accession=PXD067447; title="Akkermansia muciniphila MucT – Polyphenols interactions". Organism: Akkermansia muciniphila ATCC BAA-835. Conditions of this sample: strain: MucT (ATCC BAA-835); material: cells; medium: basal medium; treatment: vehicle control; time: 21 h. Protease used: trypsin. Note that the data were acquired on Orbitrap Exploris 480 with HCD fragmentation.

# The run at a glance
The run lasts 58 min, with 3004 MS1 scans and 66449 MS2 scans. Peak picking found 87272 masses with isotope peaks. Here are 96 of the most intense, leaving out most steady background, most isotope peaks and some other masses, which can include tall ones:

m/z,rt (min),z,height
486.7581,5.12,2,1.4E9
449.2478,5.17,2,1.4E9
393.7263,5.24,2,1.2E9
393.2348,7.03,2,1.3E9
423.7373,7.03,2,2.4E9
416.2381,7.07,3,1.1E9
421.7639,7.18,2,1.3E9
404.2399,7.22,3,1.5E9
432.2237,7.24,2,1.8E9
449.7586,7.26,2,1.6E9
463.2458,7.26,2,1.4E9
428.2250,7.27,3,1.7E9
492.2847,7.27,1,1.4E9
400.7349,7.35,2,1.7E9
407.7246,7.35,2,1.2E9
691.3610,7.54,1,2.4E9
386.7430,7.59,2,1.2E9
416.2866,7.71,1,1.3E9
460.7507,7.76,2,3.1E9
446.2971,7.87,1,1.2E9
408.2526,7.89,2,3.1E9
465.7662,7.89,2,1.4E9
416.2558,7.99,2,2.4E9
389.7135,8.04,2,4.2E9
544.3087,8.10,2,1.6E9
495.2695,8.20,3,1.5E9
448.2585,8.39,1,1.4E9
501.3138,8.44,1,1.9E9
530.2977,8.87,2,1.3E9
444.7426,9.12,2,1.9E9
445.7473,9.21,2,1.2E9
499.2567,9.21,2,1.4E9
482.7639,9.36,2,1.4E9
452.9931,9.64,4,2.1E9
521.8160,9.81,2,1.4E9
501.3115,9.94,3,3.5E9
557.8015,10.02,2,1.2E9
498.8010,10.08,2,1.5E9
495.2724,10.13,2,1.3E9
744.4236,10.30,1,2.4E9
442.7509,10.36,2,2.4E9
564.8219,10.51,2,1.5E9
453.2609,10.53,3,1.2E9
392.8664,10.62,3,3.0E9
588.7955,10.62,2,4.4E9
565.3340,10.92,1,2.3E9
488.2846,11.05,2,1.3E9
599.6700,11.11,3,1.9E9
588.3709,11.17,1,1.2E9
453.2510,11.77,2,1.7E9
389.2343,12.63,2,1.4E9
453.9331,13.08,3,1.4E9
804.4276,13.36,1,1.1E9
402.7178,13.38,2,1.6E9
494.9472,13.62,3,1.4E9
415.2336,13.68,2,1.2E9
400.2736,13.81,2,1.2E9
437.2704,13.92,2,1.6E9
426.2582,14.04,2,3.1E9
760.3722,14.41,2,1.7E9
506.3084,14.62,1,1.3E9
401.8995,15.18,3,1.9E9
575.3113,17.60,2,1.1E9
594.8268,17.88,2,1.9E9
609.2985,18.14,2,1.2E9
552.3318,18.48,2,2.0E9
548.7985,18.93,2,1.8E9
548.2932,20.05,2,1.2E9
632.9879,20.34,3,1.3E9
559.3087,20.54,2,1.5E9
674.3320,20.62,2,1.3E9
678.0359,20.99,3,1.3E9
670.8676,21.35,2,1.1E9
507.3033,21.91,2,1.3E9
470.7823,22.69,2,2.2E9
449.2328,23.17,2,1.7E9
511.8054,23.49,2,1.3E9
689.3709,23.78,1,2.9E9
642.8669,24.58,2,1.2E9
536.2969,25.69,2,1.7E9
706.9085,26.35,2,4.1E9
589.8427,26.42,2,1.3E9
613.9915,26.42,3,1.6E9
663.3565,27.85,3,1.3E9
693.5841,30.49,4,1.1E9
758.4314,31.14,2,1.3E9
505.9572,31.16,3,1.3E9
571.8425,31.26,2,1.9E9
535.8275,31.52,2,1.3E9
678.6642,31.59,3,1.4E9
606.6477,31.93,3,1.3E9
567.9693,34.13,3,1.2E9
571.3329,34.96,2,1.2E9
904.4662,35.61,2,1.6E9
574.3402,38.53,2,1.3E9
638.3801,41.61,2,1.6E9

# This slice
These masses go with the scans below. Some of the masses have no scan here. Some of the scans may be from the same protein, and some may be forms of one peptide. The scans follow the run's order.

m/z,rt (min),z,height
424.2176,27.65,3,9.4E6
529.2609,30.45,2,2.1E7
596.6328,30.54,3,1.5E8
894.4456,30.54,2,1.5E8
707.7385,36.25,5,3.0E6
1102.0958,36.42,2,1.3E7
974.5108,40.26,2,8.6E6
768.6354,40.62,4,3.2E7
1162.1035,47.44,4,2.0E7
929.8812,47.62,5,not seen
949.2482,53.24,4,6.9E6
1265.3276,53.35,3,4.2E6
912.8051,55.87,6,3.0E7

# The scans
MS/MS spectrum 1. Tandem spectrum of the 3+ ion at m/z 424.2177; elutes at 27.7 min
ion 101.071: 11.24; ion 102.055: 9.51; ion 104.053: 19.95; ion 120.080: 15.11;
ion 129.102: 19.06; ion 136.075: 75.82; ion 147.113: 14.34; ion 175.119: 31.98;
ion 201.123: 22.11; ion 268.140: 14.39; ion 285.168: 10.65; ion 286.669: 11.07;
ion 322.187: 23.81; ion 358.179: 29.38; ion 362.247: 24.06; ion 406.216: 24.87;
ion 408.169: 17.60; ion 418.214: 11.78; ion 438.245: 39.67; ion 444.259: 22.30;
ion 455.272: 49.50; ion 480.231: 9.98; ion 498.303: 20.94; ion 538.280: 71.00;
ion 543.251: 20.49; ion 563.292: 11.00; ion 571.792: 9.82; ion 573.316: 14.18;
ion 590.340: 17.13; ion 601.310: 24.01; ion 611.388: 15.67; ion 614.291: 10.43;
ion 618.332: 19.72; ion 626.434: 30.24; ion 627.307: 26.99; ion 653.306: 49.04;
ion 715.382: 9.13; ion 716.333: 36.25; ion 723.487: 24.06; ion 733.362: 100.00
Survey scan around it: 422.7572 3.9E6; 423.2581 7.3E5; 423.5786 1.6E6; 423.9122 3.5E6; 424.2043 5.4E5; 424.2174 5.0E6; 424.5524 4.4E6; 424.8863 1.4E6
Putative IDs:
1) QRLGYDICFR (prob. 99%)
From: Twitching motility protein (Amuc_0165, B2ULW5)
Marked peaks:
ion 101.071: 11.24 (a1); ion 102.055: 9.51 (none); ion 104.053: 19.95 (none); ion 120.080: 15.11 (immonium F);
ion 129.102: 19.06 (none); ion 136.075: 75.82 (immonium Y); ion 147.113: 14.34 (none); ion 175.119: 31.98 (y1);
ion 201.123: 22.11 (none); ion 268.140: 14.39 (b2-17); ion 285.168: 10.65 (b2); ion 286.669: 11.07 (none);
ion 322.187: 23.81 (y2); ion 358.179: 29.38 (b6-18^2); ion 362.247: 24.06 (none); ion 406.216: 24.87 (none);
ion 408.169: 17.60 (y3-17); ion 418.214: 11.78 (parent-18^3); ion 438.245: 39.67 (b4-17); ion 444.259: 22.30 (none);
ion 455.272: 49.50 (b4); ion 480.231: 9.98 (none); ion 498.303: 20.94 (none); ion 538.280: 71.00 (y4);
ion 543.251: 20.49 (none); ion 563.292: 11.00 (none); ion 571.792: 9.82 (y9^2); ion 573.316: 14.18 (none);
ion 590.340: 17.13 (a5); ion 601.310: 24.01 (b5-17); ion 611.388: 15.67 (none); ion 614.291: 10.43 (none);
ion 618.332: 19.72 (b5); ion 626.434: 30.24 (none); ion 627.307: 26.99 (none); ion 653.306: 49.04 (y5);
ion 715.382: 9.13 (none); ion 716.333: 36.25 (b6-17); ion 723.487: 24.06 (none); ion 733.362: 100.00 (b6)

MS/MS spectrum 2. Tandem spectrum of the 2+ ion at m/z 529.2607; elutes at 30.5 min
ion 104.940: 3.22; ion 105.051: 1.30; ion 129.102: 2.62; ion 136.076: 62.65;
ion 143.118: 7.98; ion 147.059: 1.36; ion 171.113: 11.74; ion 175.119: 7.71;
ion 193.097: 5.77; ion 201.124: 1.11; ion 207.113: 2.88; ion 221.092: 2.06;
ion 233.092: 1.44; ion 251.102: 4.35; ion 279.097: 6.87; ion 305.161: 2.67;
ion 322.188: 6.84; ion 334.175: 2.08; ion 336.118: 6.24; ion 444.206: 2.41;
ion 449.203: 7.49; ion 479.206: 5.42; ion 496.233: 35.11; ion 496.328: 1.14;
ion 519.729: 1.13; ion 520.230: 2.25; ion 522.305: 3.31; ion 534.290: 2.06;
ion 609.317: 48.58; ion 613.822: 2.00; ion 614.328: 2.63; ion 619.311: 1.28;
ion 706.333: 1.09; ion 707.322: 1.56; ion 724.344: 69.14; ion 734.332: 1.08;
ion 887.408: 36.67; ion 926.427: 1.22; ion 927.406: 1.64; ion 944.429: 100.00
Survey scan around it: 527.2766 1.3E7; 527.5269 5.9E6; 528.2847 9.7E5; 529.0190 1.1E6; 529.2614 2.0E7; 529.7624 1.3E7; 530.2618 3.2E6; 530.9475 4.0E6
Putative IDs:
1) LGYDIC[Propionamide]FR (prob. 90%)
From: Twitching motility protein (Amuc_0165, B2ULW5)
Marked peaks:
ion 104.940: 3.22 (none); ion 105.051: 1.30 (none); ion 129.102: 2.62 (none); ion 136.076: 62.65 (immonium Y);
ion 143.118: 7.98 (a2); ion 147.059: 1.36 (none); ion 171.113: 11.74 (b2); ion 175.119: 7.71 (y1);
ion 193.097: 5.77 (internal GY-28); ion 201.124: 1.11 (none); ion 207.113: 2.88 (none); ion 221.092: 2.06 (internal GY);
ion 233.092: 1.44 (none); ion 251.102: 4.35 (internal YD-28); ion 279.097: 6.87 (internal YD); ion 305.161: 2.67 (y4^2);
ion 322.188: 6.84 (y2); ion 334.175: 2.08 (b3); ion 336.118: 6.24 (internal GYD); ion 444.206: 2.41 (y6^2);
ion 449.203: 7.49 (b4); ion 479.206: 5.42 (y3-17); ion 496.233: 35.11 (y3); ion 496.328: 1.14 (none);
ion 519.729: 1.13 (none); ion 520.230: 2.25 (none); ion 522.305: 3.31 (none); ion 534.290: 2.06 (none);
ion 609.317: 48.58 (y4); ion 613.822: 2.00 (none); ion 614.328: 2.63 (none); ion 619.311: 1.28 (none);
ion 706.333: 1.09 (y5-18); ion 707.322: 1.56 (y5-17); ion 724.344: 69.14 (y5); ion 734.332: 1.08 (none);
ion 887.408: 36.67 (y6); ion 926.427: 1.22 (y7-18); ion 927.406: 1.64 (y7-17); ion 944.429: 100.00 (y7)

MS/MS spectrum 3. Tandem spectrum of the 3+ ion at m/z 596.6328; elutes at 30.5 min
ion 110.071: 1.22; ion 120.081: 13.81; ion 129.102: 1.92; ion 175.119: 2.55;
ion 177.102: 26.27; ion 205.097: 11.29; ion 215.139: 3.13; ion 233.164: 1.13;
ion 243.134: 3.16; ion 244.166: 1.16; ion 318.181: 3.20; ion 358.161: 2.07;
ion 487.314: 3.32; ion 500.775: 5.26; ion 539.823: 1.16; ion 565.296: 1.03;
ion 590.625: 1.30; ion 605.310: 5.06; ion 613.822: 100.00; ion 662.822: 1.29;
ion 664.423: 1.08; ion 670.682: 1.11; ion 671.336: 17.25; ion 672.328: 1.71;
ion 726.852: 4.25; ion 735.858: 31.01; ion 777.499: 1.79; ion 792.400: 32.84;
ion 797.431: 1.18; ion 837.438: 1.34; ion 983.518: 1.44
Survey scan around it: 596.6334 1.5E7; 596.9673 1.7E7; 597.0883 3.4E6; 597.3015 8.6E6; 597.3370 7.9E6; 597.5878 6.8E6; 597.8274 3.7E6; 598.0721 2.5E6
Putative IDs:
1) GFLEDPEWNRLQQR (prob. 99%)
From: Twitching motility protein (Amuc_0165, B2ULW5)
Marked peaks:
ion 110.071: 1.22 (none); ion 120.081: 13.81 (immonium F); ion 129.102: 1.92 (none); ion 175.119: 2.55 (y1);
ion 177.102: 26.27 (a2); ion 205.097: 11.29 (b2); ion 215.139: 3.13 (internal LE-28); ion 233.164: 1.13 (none);
ion 243.134: 3.16 (internal LE); ion 244.166: 1.16 (none); ion 318.181: 3.20 (b3); ion 358.161: 2.07 (internal LED);
ion 487.314: 3.32 (none); ion 500.775: 5.26 (y7^2); ion 539.823: 1.16 (none); ion 565.296: 1.03 (y8^2);
ion 590.625: 1.30 (parent-18^3); ion 605.310: 5.06 (y9-17^2); ion 613.822: 100.00 (y9^2); ion 662.822: 1.29 (y10-17^2);
ion 664.423: 1.08 (none); ion 670.682: 1.11 (none); ion 671.336: 17.25 (y10^2); ion 672.328: 1.71 (none);
ion 726.852: 4.25 (y11-18^2); ion 735.858: 31.01 (y11^2); ion 777.499: 1.79 (none); ion 792.400: 32.84 (y12^2);
ion 797.431: 1.18 (y6-17); ion 837.438: 1.34 (none); ion 983.518: 1.44 (y7-17)

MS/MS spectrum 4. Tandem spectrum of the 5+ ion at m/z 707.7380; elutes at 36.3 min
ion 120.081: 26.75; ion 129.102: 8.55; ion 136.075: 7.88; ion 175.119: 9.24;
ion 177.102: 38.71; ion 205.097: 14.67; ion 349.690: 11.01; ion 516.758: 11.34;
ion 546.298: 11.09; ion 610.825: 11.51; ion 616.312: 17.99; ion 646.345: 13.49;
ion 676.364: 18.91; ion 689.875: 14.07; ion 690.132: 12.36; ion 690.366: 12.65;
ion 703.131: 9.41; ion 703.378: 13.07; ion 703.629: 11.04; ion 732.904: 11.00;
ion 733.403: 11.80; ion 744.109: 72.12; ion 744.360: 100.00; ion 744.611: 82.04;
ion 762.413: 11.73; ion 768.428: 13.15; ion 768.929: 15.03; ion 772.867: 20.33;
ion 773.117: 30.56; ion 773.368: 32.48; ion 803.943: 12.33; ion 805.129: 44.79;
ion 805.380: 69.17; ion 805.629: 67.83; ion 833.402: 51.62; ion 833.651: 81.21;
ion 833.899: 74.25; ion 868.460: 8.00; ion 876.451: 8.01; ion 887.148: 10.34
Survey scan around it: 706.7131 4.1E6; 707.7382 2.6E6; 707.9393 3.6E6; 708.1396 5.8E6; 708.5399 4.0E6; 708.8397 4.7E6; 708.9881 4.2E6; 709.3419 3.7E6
Putative IDs:
1) GFLEDPEWNRLQQRGDVDFAYANDFGRYR (prob. 60%)
From: Twitching motility protein (Amuc_0165, B2ULW5), if the peptide is right
Marked peaks:
ion 120.081: 26.75 (immonium F); ion 129.102: 8.55 (none); ion 136.075: 7.88 (immonium Y); ion 175.119: 9.24 (y1);
ion 177.102: 38.71 (a2); ion 205.097: 14.67 (b2); ion 349.690: 11.01 (y5^2); ion 516.758: 11.34 (none);
ion 546.298: 11.09 (none); ion 610.825: 11.51 (none); ion 616.312: 17.99 (none); ion 646.345: 13.49 (none);
ion 676.364: 18.91 (none); ion 689.875: 14.07 (none); ion 690.132: 12.36 (none); ion 690.366: 12.65 (none);
ion 703.131: 9.41 (none); ion 703.378: 13.07 (none); ion 703.629: 11.04 (none); ion 732.904: 11.00 (none);
ion 733.403: 11.80 (none); ion 744.109: 72.12 (none); ion 744.360: 100.00 (none); ion 744.611: 82.04 (none);
ion 762.413: 11.73 (none); ion 768.428: 13.15 (none); ion 768.929: 15.03 (none); ion 772.867: 20.33 (none);
ion 773.117: 30.56 (none); ion 773.368: 32.48 (none); ion 803.943: 12.33 (none); ion 805.129: 44.79 (none);
ion 805.380: 69.17 (none); ion 805.629: 67.83 (none); ion 833.402: 51.62 (none); ion 833.651: 81.21 (none);
ion 833.899: 74.25 (none); ion 868.460: 8.00 (none); ion 876.451: 8.01 (b14-18^2); ion 887.148: 10.34 (none)

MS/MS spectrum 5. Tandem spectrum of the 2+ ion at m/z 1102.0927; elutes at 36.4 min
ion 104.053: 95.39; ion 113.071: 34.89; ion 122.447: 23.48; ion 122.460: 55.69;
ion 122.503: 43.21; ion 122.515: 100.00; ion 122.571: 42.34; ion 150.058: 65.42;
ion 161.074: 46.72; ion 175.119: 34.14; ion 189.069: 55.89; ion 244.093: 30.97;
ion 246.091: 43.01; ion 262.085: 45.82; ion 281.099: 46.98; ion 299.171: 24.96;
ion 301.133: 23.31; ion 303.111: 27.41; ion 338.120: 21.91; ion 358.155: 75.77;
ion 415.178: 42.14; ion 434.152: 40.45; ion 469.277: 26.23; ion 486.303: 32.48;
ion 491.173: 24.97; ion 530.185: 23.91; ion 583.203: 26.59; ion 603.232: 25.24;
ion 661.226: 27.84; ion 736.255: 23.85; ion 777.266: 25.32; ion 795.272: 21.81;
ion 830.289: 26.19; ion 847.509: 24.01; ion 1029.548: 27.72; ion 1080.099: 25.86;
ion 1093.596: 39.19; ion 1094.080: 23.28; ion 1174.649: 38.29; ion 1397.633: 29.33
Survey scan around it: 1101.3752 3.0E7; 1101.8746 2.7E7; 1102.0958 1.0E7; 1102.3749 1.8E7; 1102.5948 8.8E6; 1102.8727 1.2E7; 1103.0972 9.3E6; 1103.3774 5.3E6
Putative IDs:
1) VRTMEEIGLPTEYVVPLTR (prob. 60%)
From: Twitching motility protein (Amuc_0165, B2ULW5), if the peptide is right
Marked peaks:
ion 104.053: 95.39 (immonium M); ion 113.071: 34.89 (none); ion 122.447: 23.48 (none); ion 122.460: 55.69 (none);
ion 122.503: 43.21 (none); ion 122.515: 100.00 (none); ion 122.571: 42.34 (none); ion 150.058: 65.42 (none);
ion 161.074: 46.72 (none); ion 175.119: 34.14 (y1); ion 189.069: 55.89 (none); ion 244.093: 30.97 (none);
ion 246.091: 43.01 (none); ion 262.085: 45.82 (none); ion 281.099: 46.98 (none); ion 299.171: 24.96 (none);
ion 301.133: 23.31 (none); ion 303.111: 27.41 (none); ion 338.120: 21.91 (none); ion 358.155: 75.77 (none);
ion 415.178: 42.14 (none); ion 434.152: 40.45 (none); ion 469.277: 26.23 (y4-17); ion 486.303: 32.48 (y4);
ion 491.173: 24.97 (none); ion 530.185: 23.91 (none); ion 583.203: 26.59 (none); ion 603.232: 25.24 (none);
ion 661.226: 27.84 (none); ion 736.255: 23.85 (none); ion 777.266: 25.32 (none); ion 795.272: 21.81 (none);
ion 830.289: 26.19 (none); ion 847.509: 24.01 (y7); ion 1029.548: 27.72 (b9); ion 1080.099: 25.86 (none);
ion 1093.596: 39.19 (parent-17^2); ion 1094.080: 23.28 (none); ion 1174.649: 38.29 (y10); ion 1397.633: 29.33 (none)

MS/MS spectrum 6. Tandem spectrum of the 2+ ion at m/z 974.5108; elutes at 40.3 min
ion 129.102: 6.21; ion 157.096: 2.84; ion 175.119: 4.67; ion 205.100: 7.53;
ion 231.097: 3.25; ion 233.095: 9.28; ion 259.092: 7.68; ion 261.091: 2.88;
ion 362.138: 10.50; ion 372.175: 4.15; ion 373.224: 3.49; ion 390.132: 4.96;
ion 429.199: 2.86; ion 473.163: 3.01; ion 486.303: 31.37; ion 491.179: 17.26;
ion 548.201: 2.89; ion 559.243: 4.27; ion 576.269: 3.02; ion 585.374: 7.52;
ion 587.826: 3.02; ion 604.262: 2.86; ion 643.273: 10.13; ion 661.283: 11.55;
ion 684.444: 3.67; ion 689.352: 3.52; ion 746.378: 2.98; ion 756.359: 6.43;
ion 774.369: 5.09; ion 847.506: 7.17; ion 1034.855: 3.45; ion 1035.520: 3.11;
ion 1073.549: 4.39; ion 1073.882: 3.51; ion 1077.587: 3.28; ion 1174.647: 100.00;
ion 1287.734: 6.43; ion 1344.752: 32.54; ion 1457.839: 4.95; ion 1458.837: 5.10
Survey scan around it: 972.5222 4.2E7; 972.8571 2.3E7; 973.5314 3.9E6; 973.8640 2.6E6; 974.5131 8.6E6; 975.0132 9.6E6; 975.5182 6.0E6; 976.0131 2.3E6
Putative IDs:
1) TMEEIGLPTEYVVPLTR (prob. 99%)
From: Twitching motility protein (Amuc_0165, B2ULW5)
Marked peaks:
ion 129.102: 6.21 (none); ion 157.096: 2.84 (none); ion 175.119: 4.67 (y1); ion 205.100: 7.53 (a2);
ion 231.097: 3.25 (internal TE); ion 233.095: 9.28 (b2); ion 259.092: 7.68 (internal EE); ion 261.091: 2.88 (internal ME);
ion 362.138: 10.50 (b3); ion 372.175: 4.15 (internal EEI); ion 373.224: 3.49 (none); ion 390.132: 4.96 (internal MEE);
ion 429.199: 2.86 (internal EEIG); ion 473.163: 3.01 (b4-18); ion 486.303: 31.37 (y4); ion 491.179: 17.26 (b4);
ion 548.201: 2.89 (none); ion 559.243: 4.27 (none); ion 576.269: 3.02 (a5); ion 585.374: 7.52 (y5);
ion 587.826: 3.02 (y10^2); ion 604.262: 2.86 (b5); ion 643.273: 10.13 (b6-18); ion 661.283: 11.55 (b6);
ion 684.444: 3.67 (y6); ion 689.352: 3.52 (internal PTEYVV); ion 746.378: 2.98 (a7); ion 756.359: 6.43 (b7-18);
ion 774.369: 5.09 (b7); ion 847.506: 7.17 (y7); ion 1034.855: 3.45 (none); ion 1035.520: 3.11 (none);
ion 1073.549: 4.39 (none); ion 1073.882: 3.51 (none); ion 1077.587: 3.28 (y9); ion 1174.647: 100.00 (y10);
ion 1287.734: 6.43 (y11); ion 1344.752: 32.54 (y12); ion 1457.839: 4.95 (y13); ion 1458.837: 5.10 (y13 13C)

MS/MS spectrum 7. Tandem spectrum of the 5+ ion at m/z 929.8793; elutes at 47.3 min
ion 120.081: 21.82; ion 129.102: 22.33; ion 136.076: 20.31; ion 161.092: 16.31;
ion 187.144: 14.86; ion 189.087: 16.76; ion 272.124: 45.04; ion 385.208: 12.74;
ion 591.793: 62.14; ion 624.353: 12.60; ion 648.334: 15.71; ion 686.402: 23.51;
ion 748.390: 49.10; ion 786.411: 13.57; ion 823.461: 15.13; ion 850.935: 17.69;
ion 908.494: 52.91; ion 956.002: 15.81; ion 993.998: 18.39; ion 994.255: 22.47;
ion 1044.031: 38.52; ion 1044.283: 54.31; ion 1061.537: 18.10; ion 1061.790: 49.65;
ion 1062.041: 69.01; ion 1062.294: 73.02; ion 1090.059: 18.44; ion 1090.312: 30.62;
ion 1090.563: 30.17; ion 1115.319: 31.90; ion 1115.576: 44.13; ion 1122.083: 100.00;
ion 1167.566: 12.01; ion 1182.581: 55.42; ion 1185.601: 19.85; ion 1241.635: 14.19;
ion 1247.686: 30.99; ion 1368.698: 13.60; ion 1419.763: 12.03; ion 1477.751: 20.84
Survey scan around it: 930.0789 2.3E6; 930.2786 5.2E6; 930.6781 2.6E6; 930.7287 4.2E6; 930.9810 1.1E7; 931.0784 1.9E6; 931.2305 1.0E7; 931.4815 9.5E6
Putative IDs:
1) STTLASIVDFINQDRHDHIITLEDPIEYLIPSKNCHVNQR (prob. 60%)
From: Twitching motility protein (Amuc_0165, B2ULW5), if the peptide is right
Marked peaks:
ion 120.081: 21.82 (immonium F); ion 129.102: 22.33 (none); ion 136.076: 20.31 (immonium Y); ion 161.092: 16.31 (a2);
ion 187.144: 14.86 (none); ion 189.087: 16.76 (b2); ion 272.124: 45.04 (b3-18); ion 385.208: 12.74 (b4-18);
ion 591.793: 62.14 (y10^2); ion 624.353: 12.60 (none); ion 648.334: 15.71 (y11^2); ion 686.402: 23.51 (none);
ion 748.390: 49.10 (none); ion 786.411: 13.57 (y13^2); ion 823.461: 15.13 (none); ion 850.935: 17.69 (y14^2);
ion 908.494: 52.91 (none); ion 956.002: 15.81 (y16^2); ion 993.998: 18.39 (none); ion 994.255: 22.47 (none);
ion 1044.031: 38.52 (none); ion 1044.283: 54.31 (none); ion 1061.537: 18.10 (none); ion 1061.790: 49.65 (none);
ion 1062.041: 69.01 (none); ion 1062.294: 73.02 (none); ion 1090.059: 18.44 (none); ion 1090.312: 30.62 (none);
ion 1090.563: 30.17 (none); ion 1115.319: 31.90 (none); ion 1115.576: 44.13 (none); ion 1122.083: 100.00 (none);
ion 1167.566: 12.01 (none); ion 1182.581: 55.42 (y10); ion 1185.601: 19.85 (none); ion 1241.635: 14.19 (y21^2);
ion 1247.686: 30.99 (none); ion 1368.698: 13.60 (none); ion 1419.763: 12.03 (none); ion 1477.751: 20.84 (none)

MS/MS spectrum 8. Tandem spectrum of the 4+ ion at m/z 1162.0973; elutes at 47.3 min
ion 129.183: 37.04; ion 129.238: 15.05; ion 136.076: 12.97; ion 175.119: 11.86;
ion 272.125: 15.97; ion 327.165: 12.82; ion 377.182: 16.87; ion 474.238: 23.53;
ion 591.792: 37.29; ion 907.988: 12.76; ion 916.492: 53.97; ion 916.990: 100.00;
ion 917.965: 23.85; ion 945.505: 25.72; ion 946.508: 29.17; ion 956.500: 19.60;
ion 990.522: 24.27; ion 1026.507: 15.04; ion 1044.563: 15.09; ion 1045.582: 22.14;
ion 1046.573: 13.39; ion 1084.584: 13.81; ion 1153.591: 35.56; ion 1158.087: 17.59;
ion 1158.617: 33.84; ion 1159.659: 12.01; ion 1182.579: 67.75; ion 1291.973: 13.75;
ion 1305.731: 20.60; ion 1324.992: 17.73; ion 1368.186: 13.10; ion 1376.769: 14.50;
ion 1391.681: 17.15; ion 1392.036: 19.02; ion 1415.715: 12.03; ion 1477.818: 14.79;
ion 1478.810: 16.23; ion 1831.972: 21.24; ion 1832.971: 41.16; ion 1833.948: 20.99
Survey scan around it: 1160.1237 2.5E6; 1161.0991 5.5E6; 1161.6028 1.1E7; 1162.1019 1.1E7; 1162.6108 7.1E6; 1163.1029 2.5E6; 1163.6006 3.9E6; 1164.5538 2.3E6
Putative IDs:
1) STTLASIVDFINQDRHDHIITLEDPIEYLIPSKNCHVNQR (prob. 60%)
From: Twitching motility protein (Amuc_0165, B2ULW5), if the peptide is right
Marked peaks:
ion 129.183: 37.04 (none); ion 129.238: 15.05 (none); ion 136.076: 12.97 (immonium Y); ion 175.119: 11.86 (y1);
ion 272.125: 15.97 (b3-18); ion 327.165: 12.82 (none); ion 377.182: 16.87 (none); ion 474.238: 23.53 (none);
ion 591.792: 37.29 (y10^2); ion 907.988: 12.76 (none); ion 916.492: 53.97 (none); ion 916.990: 100.00 (none);
ion 917.965: 23.85 (none); ion 945.505: 25.72 (none); ion 946.508: 29.17 (none); ion 956.500: 19.60 (none);
ion 990.522: 24.27 (none); ion 1026.507: 15.04 (none); ion 1044.563: 15.09 (none); ion 1045.582: 22.14 (none);
ion 1046.573: 13.39 (none); ion 1084.584: 13.81 (none); ion 1153.591: 35.56 (none); ion 1158.087: 17.59 (none);
ion 1158.617: 33.84 (none); ion 1159.659: 12.01 (none); ion 1182.579: 67.75 (y10); ion 1291.973: 13.75 (none);
ion 1305.731: 20.60 (none); ion 1324.992: 17.73 (none); ion 1368.186: 13.10 (b24^2); ion 1376.769: 14.50 (none);
ion 1391.681: 17.15 (none); ion 1392.036: 19.02 (none); ion 1415.715: 12.03 (y24-17^2); ion 1477.818: 14.79 (none);
ion 1478.810: 16.23 (none); ion 1831.972: 21.24 (none); ion 1832.971: 41.16 (none); ion 1833.948: 20.99 (none)

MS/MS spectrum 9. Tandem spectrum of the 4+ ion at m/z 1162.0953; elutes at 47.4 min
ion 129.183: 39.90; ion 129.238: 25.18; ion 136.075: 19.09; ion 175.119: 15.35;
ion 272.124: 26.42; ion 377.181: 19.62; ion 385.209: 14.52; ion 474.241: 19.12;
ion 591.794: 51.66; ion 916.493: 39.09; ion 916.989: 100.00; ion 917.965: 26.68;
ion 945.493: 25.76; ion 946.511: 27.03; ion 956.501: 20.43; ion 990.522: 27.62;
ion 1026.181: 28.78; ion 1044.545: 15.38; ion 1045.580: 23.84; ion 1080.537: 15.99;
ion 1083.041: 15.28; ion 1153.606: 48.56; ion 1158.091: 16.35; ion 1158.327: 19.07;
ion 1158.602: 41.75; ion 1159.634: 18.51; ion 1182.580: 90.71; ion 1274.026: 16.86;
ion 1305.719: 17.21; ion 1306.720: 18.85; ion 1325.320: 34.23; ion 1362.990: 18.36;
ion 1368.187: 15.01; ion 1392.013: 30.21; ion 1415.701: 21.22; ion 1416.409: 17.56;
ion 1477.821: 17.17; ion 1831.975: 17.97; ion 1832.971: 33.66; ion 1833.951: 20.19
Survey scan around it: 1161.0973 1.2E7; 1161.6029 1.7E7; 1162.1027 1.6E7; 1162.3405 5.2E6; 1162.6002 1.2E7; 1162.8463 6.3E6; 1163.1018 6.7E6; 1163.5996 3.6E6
Putative IDs:
1) STTLASIVDFINQDRHDHIITLEDPIEYLIPSKNCHVNQR (prob. 60%)
From: Twitching motility protein (Amuc_0165, B2ULW5), if the peptide is right
Marked peaks:
ion 129.183: 39.90 (none); ion 129.238: 25.18 (none); ion 136.075: 19.09 (immonium Y); ion 175.119: 15.35 (y1);
ion 272.124: 26.42 (b3-18); ion 377.181: 19.62 (none); ion 385.209: 14.52 (b4-18); ion 474.241: 19.12 (none);
ion 591.794: 51.66 (y10^2); ion 916.493: 39.09 (none); ion 916.989: 100.00 (none); ion 917.965: 26.68 (none);
ion 945.493: 25.76 (none); ion 946.511: 27.03 (none); ion 956.501: 20.43 (none); ion 990.522: 27.62 (none);
ion 1026.181: 28.78 (none); ion 1044.545: 15.38 (none); ion 1045.580: 23.84 (none); ion 1080.537: 15.99 (none);
ion 1083.041: 15.28 (none); ion 1153.606: 48.56 (none); ion 1158.091: 16.35 (none); ion 1158.327: 19.07 (none);
ion 1158.602: 41.75 (none); ion 1159.634: 18.51 (none); ion 1182.580: 90.71 (y10); ion 1274.026: 16.86 (none);
ion 1305.719: 17.21 (none); ion 1306.720: 18.85 (none); ion 1325.320: 34.23 (none); ion 1362.990: 18.36 (none);
ion 1368.187: 15.01 (b24^2); ion 1392.013: 30.21 (none); ion 1415.701: 21.22 (y24-17^2); ion 1416.409: 17.56 (none);
ion 1477.821: 17.17 (none); ion 1831.975: 17.97 (none); ion 1832.971: 33.66 (none); ion 1833.951: 20.19 (none)

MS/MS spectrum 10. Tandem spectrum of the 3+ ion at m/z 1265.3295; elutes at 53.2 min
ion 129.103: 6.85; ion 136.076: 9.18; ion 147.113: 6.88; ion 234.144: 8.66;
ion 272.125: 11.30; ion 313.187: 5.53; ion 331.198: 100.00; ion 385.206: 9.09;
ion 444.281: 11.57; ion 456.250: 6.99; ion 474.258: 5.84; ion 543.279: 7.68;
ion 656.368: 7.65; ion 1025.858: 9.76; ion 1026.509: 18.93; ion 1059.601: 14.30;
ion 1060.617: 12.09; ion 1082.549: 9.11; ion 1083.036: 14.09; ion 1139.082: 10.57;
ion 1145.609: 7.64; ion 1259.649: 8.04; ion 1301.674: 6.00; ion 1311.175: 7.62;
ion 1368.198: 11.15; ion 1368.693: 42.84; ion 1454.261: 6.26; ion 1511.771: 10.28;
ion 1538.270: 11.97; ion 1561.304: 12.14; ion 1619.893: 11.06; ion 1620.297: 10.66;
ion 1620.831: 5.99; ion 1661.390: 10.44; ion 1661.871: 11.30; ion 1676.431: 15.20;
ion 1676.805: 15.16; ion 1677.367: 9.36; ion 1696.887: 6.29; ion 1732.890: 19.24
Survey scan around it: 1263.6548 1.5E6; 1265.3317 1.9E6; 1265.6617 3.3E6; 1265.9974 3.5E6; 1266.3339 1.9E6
Putative IDs:
1) STTLASIVDFINQDRHDHIITLEDPIEYLIPSK (prob. 90%)
From: Twitching motility protein (Amuc_0165, B2ULW5)
Marked peaks:
ion 129.103: 6.85 (y1-18); ion 136.076: 9.18 (immonium Y); ion 147.113: 6.88 (y1); ion 234.144: 8.66 (y2);
ion 272.125: 11.30 (b3-18); ion 313.187: 5.53 (y3-18); ion 331.198: 100.00 (y3); ion 385.206: 9.09 (b4-18);
ion 444.281: 11.57 (y4); ion 456.250: 6.99 (b5-18); ion 474.258: 5.84 (b5); ion 543.279: 7.68 (b6-18);
ion 656.368: 7.65 (b7-18); ion 1025.858: 9.76 (none); ion 1026.509: 18.93 (none); ion 1059.601: 14.30 (y9);
ion 1060.617: 12.09 (none); ion 1082.549: 9.11 (b19^2); ion 1083.036: 14.09 (none); ion 1139.082: 10.57 (b20^2);
ion 1145.609: 7.64 (none); ion 1259.649: 8.04 (parent-17^3); ion 1301.674: 6.00 (b23-18^2); ion 1311.175: 7.62 (none);
ion 1368.198: 11.15 (b24^2); ion 1368.693: 42.84 (none); ion 1454.261: 6.26 (none); ion 1511.771: 10.28 (none);
ion 1538.270: 11.97 (none); ion 1561.304: 12.14 (none); ion 1619.893: 11.06 (none); ion 1620.297: 10.66 (none);
ion 1620.831: 5.99 (none); ion 1661.390: 10.44 (none); ion 1661.871: 11.30 (b15); ion 1676.431: 15.20 (none);
ion 1676.805: 15.16 (none); ion 1677.367: 9.36 (none); ion 1696.887: 6.29 (none); ion 1732.890: 19.24 (none)

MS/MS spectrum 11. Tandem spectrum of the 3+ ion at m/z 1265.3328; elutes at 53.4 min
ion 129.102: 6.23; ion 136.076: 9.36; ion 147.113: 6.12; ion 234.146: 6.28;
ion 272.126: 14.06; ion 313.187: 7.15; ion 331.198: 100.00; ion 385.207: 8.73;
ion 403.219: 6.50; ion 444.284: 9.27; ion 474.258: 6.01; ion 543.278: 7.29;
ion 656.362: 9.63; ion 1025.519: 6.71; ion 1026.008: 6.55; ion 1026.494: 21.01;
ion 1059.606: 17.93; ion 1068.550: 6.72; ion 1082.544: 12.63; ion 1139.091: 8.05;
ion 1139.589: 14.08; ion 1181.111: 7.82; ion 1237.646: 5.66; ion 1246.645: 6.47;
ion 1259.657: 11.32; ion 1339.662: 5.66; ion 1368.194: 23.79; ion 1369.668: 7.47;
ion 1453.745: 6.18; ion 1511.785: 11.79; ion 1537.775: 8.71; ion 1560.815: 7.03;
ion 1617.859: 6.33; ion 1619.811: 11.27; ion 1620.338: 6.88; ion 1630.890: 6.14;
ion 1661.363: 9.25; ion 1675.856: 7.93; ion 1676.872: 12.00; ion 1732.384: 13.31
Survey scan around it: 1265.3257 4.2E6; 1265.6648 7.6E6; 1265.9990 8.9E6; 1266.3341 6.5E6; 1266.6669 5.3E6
The same precursor as scan 10 and at about the same time. The peaks in common include scan 10's b19^2, b20^2, b24^2, y1, y2, y3, y4 and y9.
Putative IDs:
1) STTLASIVDFINQDRHDHIITLEDPIEYLIPSK (prob. 90%)
From: Twitching motility protein (Amuc_0165, B2ULW5)
Marked peaks:
ion 129.102: 6.23 (y1-18); ion 136.076: 9.36 (immonium Y); ion 147.113: 6.12 (y1); ion 234.146: 6.28 (y2);
ion 272.126: 14.06 (b3-18); ion 313.187: 7.15 (y3-18); ion 331.198: 100.00 (y3); ion 385.207: 8.73 (b4-18);
ion 403.219: 6.50 (b4); ion 444.284: 9.27 (y4); ion 474.258: 6.01 (b5); ion 543.278: 7.29 (b6-18);
ion 656.362: 9.63 (b7-18); ion 1025.519: 6.71 (none); ion 1026.008: 6.55 (b18^2); ion 1026.494: 21.01 (none);
ion 1059.606: 17.93 (y9); ion 1068.550: 6.72 (none); ion 1082.544: 12.63 (b19^2); ion 1139.091: 8.05 (b20^2);
ion 1139.589: 14.08 (b20^2 13C); ion 1181.111: 7.82 (b21-17^2); ion 1237.646: 5.66 (b22-17^2); ion 1246.645: 6.47 (none);
ion 1259.657: 11.32 (parent-17^3); ion 1339.662: 5.66 (none); ion 1368.194: 23.79 (b24^2); ion 1369.668: 7.47 (none);
ion 1453.745: 6.18 (y24^2); ion 1511.785: 11.79 (none); ion 1537.775: 8.71 (b27^2); ion 1560.815: 7.03 (y26^2);
ion 1617.859: 6.33 (none); ion 1619.811: 11.27 (none); ion 1620.338: 6.88 (none); ion 1630.890: 6.14 (y14);
ion 1661.363: 9.25 (none); ion 1675.856: 7.93 (b29^2); ion 1676.872: 12.00 (none); ion 1732.384: 13.31 (b30^2)

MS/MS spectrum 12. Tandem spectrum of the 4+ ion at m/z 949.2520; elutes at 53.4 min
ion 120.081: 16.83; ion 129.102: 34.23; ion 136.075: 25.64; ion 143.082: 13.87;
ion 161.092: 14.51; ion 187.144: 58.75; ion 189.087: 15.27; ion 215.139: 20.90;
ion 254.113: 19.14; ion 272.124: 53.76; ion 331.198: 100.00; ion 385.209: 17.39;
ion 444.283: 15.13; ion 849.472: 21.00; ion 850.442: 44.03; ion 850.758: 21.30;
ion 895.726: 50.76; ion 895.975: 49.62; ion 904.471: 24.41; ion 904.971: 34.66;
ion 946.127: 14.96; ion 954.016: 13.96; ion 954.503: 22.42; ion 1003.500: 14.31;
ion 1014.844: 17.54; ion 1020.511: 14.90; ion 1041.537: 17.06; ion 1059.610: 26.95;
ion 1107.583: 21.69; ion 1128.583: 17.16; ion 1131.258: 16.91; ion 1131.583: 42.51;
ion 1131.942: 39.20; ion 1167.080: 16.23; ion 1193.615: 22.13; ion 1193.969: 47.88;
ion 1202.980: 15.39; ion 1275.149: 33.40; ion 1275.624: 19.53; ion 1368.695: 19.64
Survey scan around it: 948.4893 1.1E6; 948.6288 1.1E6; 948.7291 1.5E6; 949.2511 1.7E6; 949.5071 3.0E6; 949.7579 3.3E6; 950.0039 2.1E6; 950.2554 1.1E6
The same neutral mass as scan 11, at another charge and at about the same time. The peaks in common include scan 11's y3, y4 and y9.
Putative IDs:
1) STTLASIVDFINQDRHDHIITLEDPIEYLIPSK (prob. 60%)
From: Twitching motility protein (Amuc_0165, B2ULW5), if the peptide is right
Marked peaks:
ion 120.081: 16.83 (immonium F); ion 129.102: 34.23 (y1-18); ion 136.075: 25.64 (immonium Y); ion 143.082: 13.87 (none);
ion 161.092: 14.51 (a2); ion 187.144: 58.75 (none); ion 189.087: 15.27 (b2); ion 215.139: 20.90 (none);
ion 254.113: 19.14 (none); ion 272.124: 53.76 (b3-18); ion 331.198: 100.00 (y3); ion 385.209: 17.39 (b4-18);
ion 444.283: 15.13 (y4); ion 849.472: 21.00 (y7); ion 850.442: 44.03 (none); ion 850.758: 21.30 (none);
ion 895.726: 50.76 (none); ion 895.975: 49.62 (none); ion 904.471: 24.41 (none); ion 904.971: 34.66 (none);
ion 946.127: 14.96 (none); ion 954.016: 13.96 (none); ion 954.503: 22.42 (none); ion 1003.500: 14.31 (none);
ion 1014.844: 17.54 (none); ion 1020.511: 14.90 (none); ion 1041.537: 17.06 (none); ion 1059.610: 26.95 (y9);
ion 1107.583: 21.69 (y28^3); ion 1128.583: 17.16 (none); ion 1131.258: 16.91 (y29^3); ion 1131.583: 42.51 (y29^3 13C);
ion 1131.942: 39.20 (none); ion 1167.080: 16.23 (none); ion 1193.615: 22.13 (y20-18^2); ion 1193.969: 47.88 (none);
ion 1202.980: 15.39 (none); ion 1275.149: 33.40 (none); ion 1275.624: 19.53 (none); ion 1368.695: 19.64 (none)

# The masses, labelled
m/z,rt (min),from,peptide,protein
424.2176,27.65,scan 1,QRLGYDICFR,Twitching motility protein (B2ULW5)
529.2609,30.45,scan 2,LGYDIC[Propionamide]FR,Twitching motility protein (B2ULW5)
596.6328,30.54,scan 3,GFLEDPEWNRLQQR,Twitching motility protein (B2ULW5)
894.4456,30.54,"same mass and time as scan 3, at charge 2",GFLEDPEWNRLQQR,Twitching motility protein (B2ULW5)
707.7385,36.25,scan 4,GFLEDPEWNRLQQRGDVDFAYANDFGRYR (uncertain),"Twitching motility protein (B2ULW5), if the peptide is right"
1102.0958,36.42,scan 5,VRTMEEIGLPTEYVVPLTR (uncertain),"Twitching motility protein (B2ULW5), if the peptide is right"
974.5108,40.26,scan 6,TMEEIGLPTEYVVPLTR,Twitching motility protein (B2ULW5)
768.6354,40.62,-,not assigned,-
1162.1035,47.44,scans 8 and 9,STTLASIVDFINQDRHDHIITLEDPIEYLIPSKNCHVNQR (uncertain),"Twitching motility protein (B2ULW5), if the peptide is right"
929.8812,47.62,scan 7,STTLASIVDFINQDRHDHIITLEDPIEYLIPSKNCHVNQR (uncertain),"Twitching motility protein (B2ULW5), if the peptide is right"
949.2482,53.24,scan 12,STTLASIVDFINQDRHDHIITLEDPIEYLIPSK (uncertain),"Twitching motility protein (B2ULW5), if the peptide is right"
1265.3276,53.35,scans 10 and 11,STTLASIVDFINQDRHDHIITLEDPIEYLIPSK,Twitching motility protein (B2ULW5)
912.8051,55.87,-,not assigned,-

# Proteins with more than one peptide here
- Scans 1, 2, 3, 6, 10 and 11: 5 peptides of Twitching motility protein (Amuc_0165, B2ULW5). These scans cover residues 61-74, 95-104, 112-128 and 145-177 of its 360 residues. Scans 4, 5, 7, 8, 9 and 12 may belong here too.